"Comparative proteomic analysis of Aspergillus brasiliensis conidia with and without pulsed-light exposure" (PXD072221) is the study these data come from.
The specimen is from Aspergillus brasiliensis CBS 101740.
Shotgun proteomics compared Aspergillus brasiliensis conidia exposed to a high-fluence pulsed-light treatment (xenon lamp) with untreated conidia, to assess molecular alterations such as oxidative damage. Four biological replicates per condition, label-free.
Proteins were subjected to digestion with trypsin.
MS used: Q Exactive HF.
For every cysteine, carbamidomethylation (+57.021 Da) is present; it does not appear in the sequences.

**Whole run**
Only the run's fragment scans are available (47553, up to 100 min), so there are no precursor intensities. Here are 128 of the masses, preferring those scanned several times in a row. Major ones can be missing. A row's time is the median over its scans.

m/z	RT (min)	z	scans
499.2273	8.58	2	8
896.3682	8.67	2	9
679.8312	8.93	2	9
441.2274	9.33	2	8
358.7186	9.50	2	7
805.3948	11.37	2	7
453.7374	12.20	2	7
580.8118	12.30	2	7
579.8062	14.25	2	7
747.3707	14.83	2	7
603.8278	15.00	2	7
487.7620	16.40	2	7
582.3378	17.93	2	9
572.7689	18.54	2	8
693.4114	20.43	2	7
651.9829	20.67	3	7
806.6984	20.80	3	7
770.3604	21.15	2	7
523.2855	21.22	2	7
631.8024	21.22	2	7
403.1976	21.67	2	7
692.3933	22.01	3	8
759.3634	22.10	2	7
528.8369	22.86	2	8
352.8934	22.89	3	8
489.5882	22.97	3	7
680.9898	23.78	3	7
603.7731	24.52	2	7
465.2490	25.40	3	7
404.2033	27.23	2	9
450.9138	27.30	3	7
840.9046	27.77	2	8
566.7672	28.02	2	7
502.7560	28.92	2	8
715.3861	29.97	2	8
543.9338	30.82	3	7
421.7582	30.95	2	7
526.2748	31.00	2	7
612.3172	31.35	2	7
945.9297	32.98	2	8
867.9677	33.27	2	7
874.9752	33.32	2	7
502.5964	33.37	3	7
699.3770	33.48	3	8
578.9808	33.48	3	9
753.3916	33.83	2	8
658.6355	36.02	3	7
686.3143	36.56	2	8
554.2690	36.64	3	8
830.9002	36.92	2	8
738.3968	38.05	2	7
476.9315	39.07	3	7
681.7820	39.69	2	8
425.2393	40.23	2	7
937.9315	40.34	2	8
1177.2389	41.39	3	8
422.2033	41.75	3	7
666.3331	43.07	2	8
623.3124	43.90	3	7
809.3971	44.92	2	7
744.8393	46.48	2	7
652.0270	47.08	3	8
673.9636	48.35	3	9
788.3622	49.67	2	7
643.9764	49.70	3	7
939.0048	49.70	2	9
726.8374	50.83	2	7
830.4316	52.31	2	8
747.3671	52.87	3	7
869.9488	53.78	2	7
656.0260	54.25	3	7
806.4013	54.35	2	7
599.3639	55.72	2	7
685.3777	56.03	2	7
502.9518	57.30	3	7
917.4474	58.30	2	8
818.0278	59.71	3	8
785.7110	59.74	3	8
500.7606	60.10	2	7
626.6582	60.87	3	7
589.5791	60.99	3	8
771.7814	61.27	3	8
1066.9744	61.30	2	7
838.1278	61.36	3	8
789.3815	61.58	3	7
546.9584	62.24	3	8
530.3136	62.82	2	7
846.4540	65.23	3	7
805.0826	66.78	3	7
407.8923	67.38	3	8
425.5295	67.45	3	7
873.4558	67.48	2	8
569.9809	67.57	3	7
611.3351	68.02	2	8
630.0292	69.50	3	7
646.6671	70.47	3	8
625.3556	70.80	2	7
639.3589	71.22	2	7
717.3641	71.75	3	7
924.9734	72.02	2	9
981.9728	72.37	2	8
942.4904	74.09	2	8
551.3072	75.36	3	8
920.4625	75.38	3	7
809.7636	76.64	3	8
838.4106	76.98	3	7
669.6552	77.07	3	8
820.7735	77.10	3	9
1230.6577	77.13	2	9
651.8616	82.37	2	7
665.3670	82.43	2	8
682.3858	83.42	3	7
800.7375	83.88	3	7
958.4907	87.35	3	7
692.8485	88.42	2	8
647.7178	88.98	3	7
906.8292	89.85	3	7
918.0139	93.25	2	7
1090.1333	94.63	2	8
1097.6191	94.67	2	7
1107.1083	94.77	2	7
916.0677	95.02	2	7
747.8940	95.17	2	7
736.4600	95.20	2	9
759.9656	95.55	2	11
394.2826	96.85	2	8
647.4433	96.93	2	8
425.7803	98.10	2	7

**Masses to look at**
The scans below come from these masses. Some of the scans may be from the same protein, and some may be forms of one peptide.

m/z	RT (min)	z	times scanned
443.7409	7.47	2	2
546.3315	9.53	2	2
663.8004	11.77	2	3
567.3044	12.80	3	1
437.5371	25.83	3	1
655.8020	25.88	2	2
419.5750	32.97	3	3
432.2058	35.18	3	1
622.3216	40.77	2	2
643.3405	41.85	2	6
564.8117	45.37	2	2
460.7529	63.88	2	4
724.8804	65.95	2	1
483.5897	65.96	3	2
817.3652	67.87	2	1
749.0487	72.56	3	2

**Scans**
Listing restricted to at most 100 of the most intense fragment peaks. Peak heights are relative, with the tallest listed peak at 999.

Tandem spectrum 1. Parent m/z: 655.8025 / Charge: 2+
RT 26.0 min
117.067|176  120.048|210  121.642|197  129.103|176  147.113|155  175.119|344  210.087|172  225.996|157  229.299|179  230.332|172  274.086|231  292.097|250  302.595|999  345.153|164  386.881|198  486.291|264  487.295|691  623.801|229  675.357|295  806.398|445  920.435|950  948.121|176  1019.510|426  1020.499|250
Ion assignments: 920.44 = y7; 806.40 = y6; 1019.51 = y8; 175.12 = y1; 675.36 = y5; 292.10 = b3; 274.09 = b3-H2O; 623.80 = p-CH4SO^2; 117.07 = a2
Best candidate: GSM[Oxidation]VNMSHYLR
Conf.: 99%
From: Xylulose 5-phosphate/Fructose 6-phosphate phosphoketolase N-terminal domain-containing protein (ASPBRDRAFT_137379, A0A1L9U589)

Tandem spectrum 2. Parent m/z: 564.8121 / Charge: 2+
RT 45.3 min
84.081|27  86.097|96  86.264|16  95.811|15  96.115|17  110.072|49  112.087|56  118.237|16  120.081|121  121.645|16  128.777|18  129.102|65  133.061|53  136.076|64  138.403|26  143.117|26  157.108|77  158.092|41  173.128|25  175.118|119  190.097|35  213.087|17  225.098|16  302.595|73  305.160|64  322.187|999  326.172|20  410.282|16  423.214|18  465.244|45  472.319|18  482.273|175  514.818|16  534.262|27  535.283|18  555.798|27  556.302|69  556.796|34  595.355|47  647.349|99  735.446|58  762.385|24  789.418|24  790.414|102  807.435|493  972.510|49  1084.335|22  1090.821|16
Ion assignments: 322.19 = y2; 807.44 = b7; 482.27 = b4; 120.08 = immonium F; 175.12 = y1; 790.41 = b7-NH3; 647.35 = y5; 86.10 = immonium L/I; 157.11 = y1-H2O; 556.30 = p-NH3^2; 305.16 = y2-NH3; 112.09 = immonium R-NH3; 972.51 = y8; 595.36 = b5; 465.24 = b4-NH3; 158.09 = y1-NH3; 534.26 = y4; 789.42 = b7-H2O; 762.39 = y6; 326.17 = PLD internal; 213.09 = PD internal
Best candidate: RPLDLPDFR
Conf.: 99%
From: Xylulose 5-phosphate/Fructose 6-phosphate phosphoketolase N-terminal domain-containing protein (ASPBRDRAFT_137379, A0A1L9U589)

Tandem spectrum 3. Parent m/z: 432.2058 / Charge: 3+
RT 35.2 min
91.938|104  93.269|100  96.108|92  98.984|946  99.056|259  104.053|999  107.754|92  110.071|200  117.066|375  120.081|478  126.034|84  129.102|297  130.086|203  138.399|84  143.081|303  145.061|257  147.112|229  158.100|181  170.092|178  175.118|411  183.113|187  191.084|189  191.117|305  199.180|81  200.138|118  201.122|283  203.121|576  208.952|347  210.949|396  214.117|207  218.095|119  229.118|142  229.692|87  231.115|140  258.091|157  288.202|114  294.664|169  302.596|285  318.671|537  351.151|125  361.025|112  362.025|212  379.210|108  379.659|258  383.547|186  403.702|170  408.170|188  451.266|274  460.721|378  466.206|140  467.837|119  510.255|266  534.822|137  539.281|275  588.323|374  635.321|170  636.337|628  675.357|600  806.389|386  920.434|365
Against scan 1, this peptide measures about 15.99 Da lighter. The peaks in common include that scan's y1, y5, y6 and y7.
Ion assignments: 104.05 = immonium M; 675.36 = y5; 175.12 = y1; 806.39 = y6; 460.72 = y7^2; 117.07 = a2; 588.32 = y4; 920.43 = y7; 451.27 = y3; 510.26 = y8^2; 145.06 = b2; 110.07 = immonium H; 403.70 = y6^2; 294.66 = y4^2; 258.09 = b3-H2O; 288.20 = y2
Best candidate: GSMVNMSHYLR
Conf.: 99%
From: Xylulose 5-phosphate/Fructose 6-phosphate phosphoketolase N-terminal domain-containing protein (ASPBRDRAFT_137379, A0A1L9U589)

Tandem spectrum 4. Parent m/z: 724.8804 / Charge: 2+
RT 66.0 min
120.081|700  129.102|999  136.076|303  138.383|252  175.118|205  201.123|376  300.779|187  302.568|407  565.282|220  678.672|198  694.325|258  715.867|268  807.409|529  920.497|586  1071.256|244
Ion assignments: 120.08 = immonium F; 920.50 = y7; 807.41 = y6; 201.12 = a2; 715.87 = p-H2O^2; 694.33 = y5; 565.28 = y4; 175.12 = y1
Best candidate: EVDGKLLEGFWR
Conf.: 90%
From: Xylulose 5-phosphate/Fructose 6-phosphate phosphoketolase N-terminal domain-containing protein (ASPBRDRAFT_137379, A0A1L9U589)

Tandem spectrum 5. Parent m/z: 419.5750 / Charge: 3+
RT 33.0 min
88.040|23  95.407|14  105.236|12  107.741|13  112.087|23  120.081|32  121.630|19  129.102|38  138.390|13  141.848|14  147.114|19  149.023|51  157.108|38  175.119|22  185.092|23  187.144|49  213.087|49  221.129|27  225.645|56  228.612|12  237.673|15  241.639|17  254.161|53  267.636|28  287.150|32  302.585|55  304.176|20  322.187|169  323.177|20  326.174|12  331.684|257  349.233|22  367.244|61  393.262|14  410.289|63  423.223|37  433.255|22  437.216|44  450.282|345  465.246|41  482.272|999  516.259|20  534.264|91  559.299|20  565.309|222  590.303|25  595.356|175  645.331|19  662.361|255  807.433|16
Against scan 2, the neutral mass is about 128.09 Da heavier. Shared peaks include scan 2's b4, b5 and b7. Moved by the same mass: scan 2's y2 to 450.28 (y3 here), y4 to 662.36 (y5 here).
Ion assignments: 482.27 = b4; 450.28 = y3; 331.68 = y5^2; 662.36 = y5; 565.31 = y4; 595.36 = b5; 367.24 = b3; 225.65 = y3^2; 254.16 = b2; 213.09 = PD internal; 465.25 = b4-NH3; 129.10 = y1-H2O; 120.08 = immonium F; 112.09 = immonium R-NH3; 185.09 = PD-CO internal; 88.04 = immonium D; 175.12 = b3-H2O^2; 349.23 = b3-H2O; 433.26 = y3-NH3; 516.26 = PDFR internal; 304.18 = FR internal; 147.11 = y1; 645.33 = y5-NH3; 241.64 = b4^2; 807.43 = b7
Best candidate: RPLDLPDFRK
Conf.: 99%
From: Xylulose 5-phosphate/Fructose 6-phosphate phosphoketolase N-terminal domain-containing protein (ASPBRDRAFT_137379, A0A1L9U589)

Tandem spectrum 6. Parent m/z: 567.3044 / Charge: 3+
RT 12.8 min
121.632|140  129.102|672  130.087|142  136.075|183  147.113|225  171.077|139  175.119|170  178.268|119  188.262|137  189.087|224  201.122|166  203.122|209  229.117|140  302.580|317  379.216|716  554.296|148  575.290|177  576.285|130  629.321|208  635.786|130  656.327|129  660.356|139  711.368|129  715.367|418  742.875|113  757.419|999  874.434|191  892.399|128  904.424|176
Ion assignments: 757.42 = y6; 379.22 = y6^2; 129.10 = y1-H2O; 715.37 = b7; 147.11 = y1; 189.09 = b2; 201.12 = TV internal; 130.09 = y1-NH3; 229.12 = LD internal; 660.36 = y5; 171.08 = b2-H2O; 576.29 = b11-H2O^2
Best candidate: STVKGQNLDPEEVRK
Conf.: 90%
From: Xylulose 5-phosphate/Fructose 6-phosphate phosphoketolase N-terminal domain-containing protein (ASPBRDRAFT_137379, A0A1L9U589)

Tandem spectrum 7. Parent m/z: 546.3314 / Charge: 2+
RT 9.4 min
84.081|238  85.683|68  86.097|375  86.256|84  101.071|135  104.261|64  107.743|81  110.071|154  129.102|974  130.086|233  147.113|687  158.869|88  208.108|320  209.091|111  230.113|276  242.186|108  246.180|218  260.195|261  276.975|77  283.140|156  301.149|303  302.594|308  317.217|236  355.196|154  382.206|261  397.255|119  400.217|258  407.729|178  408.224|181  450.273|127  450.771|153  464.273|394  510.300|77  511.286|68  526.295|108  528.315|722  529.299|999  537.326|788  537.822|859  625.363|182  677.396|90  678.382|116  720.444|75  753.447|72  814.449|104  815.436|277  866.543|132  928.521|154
Ion assignments: 129.10 = y1-H2O; 537.82 = p-NH3^2; 537.33 = p-H2O^2; 147.11 = y1; 464.27 = b8-H2O^2; 86.10 = immonium L/I; 208.11 = b2-H2O; 815.44 = b7-NH3; 260.20 = y2; 84.08 = immonium K-NH3; 130.09 = y1-NH3; 625.36 = y5; 408.22 = b7-NH3^2; 407.73 = b7-H2O^2; 110.07 = immonium H; 928.52 = b8-NH3; 101.07 = a1; 866.54 = y7; 450.27 = b4-NH3; 397.26 = y3; 678.38 = b6-NH3; 209.09 = b2-NH3; 242.19 = y2-H2O; 526.30 = y4; 814.45 = b7-H2O; 677.40 = b6-H2O; 753.45 = y6
Best candidate: QPLKVEHLK
Conf.: 99%
From: Xylulose 5-phosphate/Fructose 6-phosphate phosphoketolase N-terminal domain-containing protein (ASPBRDRAFT_137379, A0A1L9U589)

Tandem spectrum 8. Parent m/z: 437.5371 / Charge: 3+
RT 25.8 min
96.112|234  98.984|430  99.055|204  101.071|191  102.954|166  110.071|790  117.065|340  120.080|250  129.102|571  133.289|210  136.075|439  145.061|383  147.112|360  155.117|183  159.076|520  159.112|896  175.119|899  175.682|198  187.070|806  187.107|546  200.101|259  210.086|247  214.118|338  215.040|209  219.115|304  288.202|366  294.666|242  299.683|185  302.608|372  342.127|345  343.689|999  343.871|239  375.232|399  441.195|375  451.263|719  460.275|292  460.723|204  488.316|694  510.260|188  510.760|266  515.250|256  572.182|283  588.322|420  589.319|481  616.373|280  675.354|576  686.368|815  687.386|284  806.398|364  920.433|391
The same neutral mass as scan 1, at another charge and at about the same time. The peaks in common include scan 1's y1, y5, y6 and y7.
Ion assignments: 175.12 = y1; 110.07 = immonium H; 451.26 = y3; 675.35 = y5; 136.08 = immonium Y; 588.32 = y4; 920.43 = y7; 145.06 = b2; 288.20 = y2; 806.40 = y6; 117.07 = a2; 294.67 = y4^2; 460.72 = y7^2; 510.26 = y8^2
Best candidate: GSM[Oxidation]VNMSHYLR
Conf.: 99%
From: Xylulose 5-phosphate/Fructose 6-phosphate phosphoketolase N-terminal domain-containing protein (ASPBRDRAFT_137379, A0A1L9U589)

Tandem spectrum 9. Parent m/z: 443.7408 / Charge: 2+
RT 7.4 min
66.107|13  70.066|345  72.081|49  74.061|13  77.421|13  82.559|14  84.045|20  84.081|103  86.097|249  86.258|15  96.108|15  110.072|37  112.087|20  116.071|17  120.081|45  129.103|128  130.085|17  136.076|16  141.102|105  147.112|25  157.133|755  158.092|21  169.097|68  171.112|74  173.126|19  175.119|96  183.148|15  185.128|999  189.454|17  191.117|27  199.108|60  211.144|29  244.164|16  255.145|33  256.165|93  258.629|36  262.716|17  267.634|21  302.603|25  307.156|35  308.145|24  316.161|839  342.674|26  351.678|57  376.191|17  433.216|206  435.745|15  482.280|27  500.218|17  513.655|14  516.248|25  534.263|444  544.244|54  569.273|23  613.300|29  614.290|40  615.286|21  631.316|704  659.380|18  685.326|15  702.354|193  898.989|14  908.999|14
Ion assignments: 185.13 = b2; 316.16 = y6^2; 157.13 = a2; 631.32 = y6; 534.26 = y5; 70.07 = immonium P; 86.10 = immonium L/I; 433.22 = y4; 702.35 = y7; 141.10 = AP-CO internal; 175.12 = y1; 256.17 = b3; 171.11 = PT-CO internal; 169.10 = AP internal; 199.11 = PT internal; 351.68 = y7^2; 614.29 = y6-NH3; 258.63 = y5-H2O^2; 307.16 = y6-H2O^2; 613.30 = y6-H2O; 342.67 = y7-H2O^2; 516.25 = y5-H2O; 158.09 = y1-NH3; 267.63 = y5^2; 112.09 = immonium R-NH3; 376.19 = y3; 685.33 = y7-NH3; 74.06 = immonium T
Best candidate: ALAPTGNSR
Conf.: 99%
From: Xylulose 5-phosphate/Fructose 6-phosphate phosphoketolase N-terminal domain-containing protein (ASPBRDRAFT_137379, A0A1L9U589)

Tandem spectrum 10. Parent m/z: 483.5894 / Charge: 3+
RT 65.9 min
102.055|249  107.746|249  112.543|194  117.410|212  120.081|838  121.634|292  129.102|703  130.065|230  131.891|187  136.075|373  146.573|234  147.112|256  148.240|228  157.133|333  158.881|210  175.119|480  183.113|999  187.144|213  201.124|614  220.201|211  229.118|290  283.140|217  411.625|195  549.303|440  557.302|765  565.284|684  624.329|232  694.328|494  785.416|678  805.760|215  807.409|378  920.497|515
The same neutral mass as scan 4, in a different charge state and at about the same time. Recurring here: scan 4's y1, y4, y5, y6 and y7.
Ion assignments: 120.08 = immonium F; 565.28 = y4; 201.12 = a2; 920.50 = y7; 694.33 = y5; 175.12 = y1; 807.41 = y6; 229.12 = b2; 102.06 = a1; 624.33 = b6-H2O
Best candidate: EVDGKLLEGFWR
Conf.: 99%
From: Xylulose 5-phosphate/Fructose 6-phosphate phosphoketolase N-terminal domain-containing protein (ASPBRDRAFT_137379, A0A1L9U589)

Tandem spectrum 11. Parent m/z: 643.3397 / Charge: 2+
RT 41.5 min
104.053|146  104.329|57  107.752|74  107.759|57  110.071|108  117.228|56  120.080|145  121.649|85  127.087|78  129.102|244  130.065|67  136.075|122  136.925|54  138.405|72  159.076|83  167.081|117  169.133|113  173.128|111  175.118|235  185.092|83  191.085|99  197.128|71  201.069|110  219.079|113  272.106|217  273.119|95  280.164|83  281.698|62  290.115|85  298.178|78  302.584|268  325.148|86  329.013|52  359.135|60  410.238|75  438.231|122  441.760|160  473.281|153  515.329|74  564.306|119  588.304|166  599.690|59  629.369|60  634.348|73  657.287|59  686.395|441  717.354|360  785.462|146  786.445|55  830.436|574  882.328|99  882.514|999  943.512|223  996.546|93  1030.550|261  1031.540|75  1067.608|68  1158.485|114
Ion assignments: 882.51 = y9; 686.40 = y7; 175.12 = y1; 272.11 = b3-H2O; 441.76 = y9^2; 104.05 = immonium M; 785.46 = y8; 219.08 = b2; 201.07 = b2-H2O; 191.09 = a2; 273.12 = SAN internal; 996.55 = y10; 290.12 = b3; 515.33 = y5; 629.37 = y6
Best candidate: MSANPVGNGGLLR
Conf.: 99%
From: Xylulose 5-phosphate/Fructose 6-phosphate phosphoketolase N-terminal domain-containing protein (ASPBRDRAFT_137379, A0A1L9U589)
Probable second peptide in the scan: TGPSLLEDQVAR, charge 2, m/z 643.34; its peaks: 159.08 = b2; 473.28 = y4; 588.30 = y5; 717.35 = y6; 830.44 = y7; 943.51 = y8; 1030.55 = y9

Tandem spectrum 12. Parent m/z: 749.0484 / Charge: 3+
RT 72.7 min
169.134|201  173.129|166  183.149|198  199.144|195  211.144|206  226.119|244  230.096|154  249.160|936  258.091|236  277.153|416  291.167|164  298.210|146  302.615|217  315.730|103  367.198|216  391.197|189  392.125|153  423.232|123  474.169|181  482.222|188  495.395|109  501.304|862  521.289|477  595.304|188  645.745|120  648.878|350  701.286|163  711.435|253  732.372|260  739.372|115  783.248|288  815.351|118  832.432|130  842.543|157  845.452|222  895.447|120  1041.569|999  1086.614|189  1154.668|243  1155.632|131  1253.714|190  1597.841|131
Ion assignments: 1041.57 = y9; 249.16 = a2; 521.29 = y9^2; 277.15 = b2; 732.37 = y6; 1154.67 = y10; 258.09 = PC internal; 845.45 = y7; 367.20 = y3; 211.14 = LP internal; 183.15 = LP-CO internal; 1253.71 = y11; 391.20 = b3; 595.30 = y5; 482.22 = y4; 230.10 = PC-CO internal; 1597.84 = y15; 423.23 = y7^2
Best candidate: YLNPCTDGAVLPVLHLN[Deamidated]GYK
Conf.: 99%
From: Xylulose 5-phosphate/Fructose 6-phosphate phosphoketolase N-terminal domain-containing protein (ASPBRDRAFT_137379, A0A1L9U589)

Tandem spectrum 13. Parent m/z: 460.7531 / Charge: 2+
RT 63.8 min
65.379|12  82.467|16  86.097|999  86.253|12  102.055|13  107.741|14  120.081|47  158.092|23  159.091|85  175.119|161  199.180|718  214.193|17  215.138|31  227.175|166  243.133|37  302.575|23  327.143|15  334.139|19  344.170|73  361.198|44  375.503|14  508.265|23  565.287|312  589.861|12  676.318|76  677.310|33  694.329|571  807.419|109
Relative to scan 4, the neutral mass is about 528.25 Da lighter. Shared peaks include that scan's y1, y4, y5 and y6.
Ion assignments: 86.10 = immonium L/I; 199.18 = a2; 694.33 = y5; 565.29 = y4; 227.18 = b2; 175.12 = y1; 807.42 = y6; 159.09 = immonium W; 676.32 = y5-H2O; 344.17 = y2-NH3; 120.08 = immonium F; 361.20 = y2; 243.13 = LE internal; 677.31 = y5-NH3; 215.14 = LE-CO internal; 158.09 = y1-NH3; 508.27 = y3; 334.14 = EGF internal; 102.06 = immonium E
Best candidate: LLEGFWR
Conf.: 99%
From: Xylulose 5-phosphate/Fructose 6-phosphate phosphoketolase N-terminal domain-containing protein (ASPBRDRAFT_137379, A0A1L9U589)

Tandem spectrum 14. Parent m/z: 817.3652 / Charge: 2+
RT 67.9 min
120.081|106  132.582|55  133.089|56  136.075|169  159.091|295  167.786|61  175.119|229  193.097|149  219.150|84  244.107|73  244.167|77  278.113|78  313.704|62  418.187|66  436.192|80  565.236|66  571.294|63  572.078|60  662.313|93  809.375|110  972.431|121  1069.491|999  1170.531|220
Ion assignments: 1069.49 = y9; 159.09 = immonium W; 175.12 = y1; 1170.53 = y10; 136.08 = immonium Y; 193.10 = a2; 972.43 = b8; 809.38 = y7; 120.08 = immonium F; 662.31 = y6; 278.11 = b3; 244.11 = GW internal; 565.24 = b5
Best candidate: GYGWTPYFVEGSDR
Conf.: 90%
From: Xylulose 5-phosphate/Fructose 6-phosphate phosphoketolase N-terminal domain-containing protein (ASPBRDRAFT_137379, A0A1L9U589)

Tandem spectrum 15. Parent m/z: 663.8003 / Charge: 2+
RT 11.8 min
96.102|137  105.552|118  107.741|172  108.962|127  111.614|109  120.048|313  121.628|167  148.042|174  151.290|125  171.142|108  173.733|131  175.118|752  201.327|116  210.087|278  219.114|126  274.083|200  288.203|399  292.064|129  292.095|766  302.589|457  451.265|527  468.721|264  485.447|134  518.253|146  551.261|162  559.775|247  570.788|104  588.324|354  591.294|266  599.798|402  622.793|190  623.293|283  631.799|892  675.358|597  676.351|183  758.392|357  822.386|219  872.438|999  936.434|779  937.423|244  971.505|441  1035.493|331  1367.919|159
Relative to scan 1, the neutral mass is about 16.00 Da heavier. Recurring here: that scan's b3, y1 and y5. Moved by the same mass: scan 1's y6 to 822.39, y7 to 936.43, y8 to 1035.49.
Ion assignments: 872.44 = y7-CH4SO; 631.80 = p-CH4SO^2; 936.43 = y7; 292.10 = b3; 175.12 = y1; 675.36 = y5; 451.27 = y3; 971.51 = y8-CH4SO; 288.20 = y2; 758.39 = y6-CH4SO; 588.32 = y4; 1035.49 = y8; 468.72 = y7^2; 822.39 = y6; 274.08 = b3-H2O; 518.25 = y8^2
Best candidate: GSM[Oxidation]VNM[Oxidation]SHYLR
Conf.: 99%
From: Xylulose 5-phosphate/Fructose 6-phosphate phosphoketolase N-terminal domain-containing protein (ASPBRDRAFT_137379, A0A1L9U589)

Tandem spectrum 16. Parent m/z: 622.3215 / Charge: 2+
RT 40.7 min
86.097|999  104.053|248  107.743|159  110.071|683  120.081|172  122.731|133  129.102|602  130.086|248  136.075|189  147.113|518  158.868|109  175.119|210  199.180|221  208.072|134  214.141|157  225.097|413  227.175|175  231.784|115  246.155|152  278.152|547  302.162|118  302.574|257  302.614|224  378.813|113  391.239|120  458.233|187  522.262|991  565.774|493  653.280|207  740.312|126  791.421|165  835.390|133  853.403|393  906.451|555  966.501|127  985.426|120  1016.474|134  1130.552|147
Ion assignments: 86.10 = immonium L/I; 522.26 = y9^2; 110.07 = immonium H; 129.10 = y1-H2O; 906.45 = y8; 278.15 = y2; 147.11 = y1; 565.77 = y10^2; 225.10 = SH internal; 853.40 = b8; 130.09 = y1-NH3; 104.05 = immonium M; 791.42 = y7; 1130.55 = y10; 835.39 = b8-H2O; 966.50 = b9; 391.24 = y3
Best candidate: ISHDELSALMK
Conf.: 99%
From: Xylulose 5-phosphate/Fructose 6-phosphate phosphoketolase N-terminal domain-containing protein (ASPBRDRAFT_137379, A0A1L9U589)

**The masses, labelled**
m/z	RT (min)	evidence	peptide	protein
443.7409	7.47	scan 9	ALAPTGNSR	Xylulose 5-phosphate/Fructose 6-phosphate phosphoketolase N-terminal domain-containing protein (A0A1L9U589)
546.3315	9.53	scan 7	QPLKVEHLK	Xylulose 5-phosphate/Fructose 6-phosphate phosphoketolase N-terminal domain-containing protein (A0A1L9U589)
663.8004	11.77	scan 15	GSM[Oxidation]VNM[Oxidation]SHYLR	Xylulose 5-phosphate/Fructose 6-phosphate phosphoketolase N-terminal domain-containing protein (A0A1L9U589)
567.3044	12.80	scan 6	STVKGQNLDPEEVRK	Xylulose 5-phosphate/Fructose 6-phosphate phosphoketolase N-terminal domain-containing protein (A0A1L9U589)
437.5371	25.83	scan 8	GSM[Oxidation]VNMSHYLR	Xylulose 5-phosphate/Fructose 6-phosphate phosphoketolase N-terminal domain-containing protein (A0A1L9U589)
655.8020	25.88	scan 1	GSM[Oxidation]VNMSHYLR	Xylulose 5-phosphate/Fructose 6-phosphate phosphoketolase N-terminal domain-containing protein (A0A1L9U589)
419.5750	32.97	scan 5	RPLDLPDFRK	Xylulose 5-phosphate/Fructose 6-phosphate phosphoketolase N-terminal domain-containing protein (A0A1L9U589)
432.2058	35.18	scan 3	GSMVNMSHYLR	Xylulose 5-phosphate/Fructose 6-phosphate phosphoketolase N-terminal domain-containing protein (A0A1L9U589)
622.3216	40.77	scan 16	ISHDELSALMK	Xylulose 5-phosphate/Fructose 6-phosphate phosphoketolase N-terminal domain-containing protein (A0A1L9U589)
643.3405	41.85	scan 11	MSANPVGNGGLLR	Xylulose 5-phosphate/Fructose 6-phosphate phosphoketolase N-terminal domain-containing protein (A0A1L9U589)
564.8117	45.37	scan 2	RPLDLPDFR	Xylulose 5-phosphate/Fructose 6-phosphate phosphoketolase N-terminal domain-containing protein (A0A1L9U589)
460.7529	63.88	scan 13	LLEGFWR	Xylulose 5-phosphate/Fructose 6-phosphate phosphoketolase N-terminal domain-containing protein (A0A1L9U589)
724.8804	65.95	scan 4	EVDGKLLEGFWR	Xylulose 5-phosphate/Fructose 6-phosphate phosphoketolase N-terminal domain-containing protein (A0A1L9U589)
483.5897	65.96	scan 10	EVDGKLLEGFWR	Xylulose 5-phosphate/Fructose 6-phosphate phosphoketolase N-terminal domain-containing protein (A0A1L9U589)
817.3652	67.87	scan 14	GYGWTPYFVEGSDR	Xylulose 5-phosphate/Fructose 6-phosphate phosphoketolase N-terminal domain-containing protein (A0A1L9U589)
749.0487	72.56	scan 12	YLNPCTDGAVLPVLHLN[Deamidated]GYK	Xylulose 5-phosphate/Fructose 6-phosphate phosphoketolase N-terminal domain-containing protein (A0A1L9U589)

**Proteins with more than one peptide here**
- Scans 1, 2, 3, 4, 5, 6, 7, 8, 9, 10, 11, 12, 13, 14, 15 and 16: 12 peptides of Xylulose 5-phosphate/Fructose 6-phosphate phosphoketolase N-terminal domain-containing protein (ASPBRDRAFT_137379, A0A1L9U589). These scans cover residues 18-32, 58-66, 207-226, 236-260, 312-323, 367-398 and 412-422 of its 815 residues.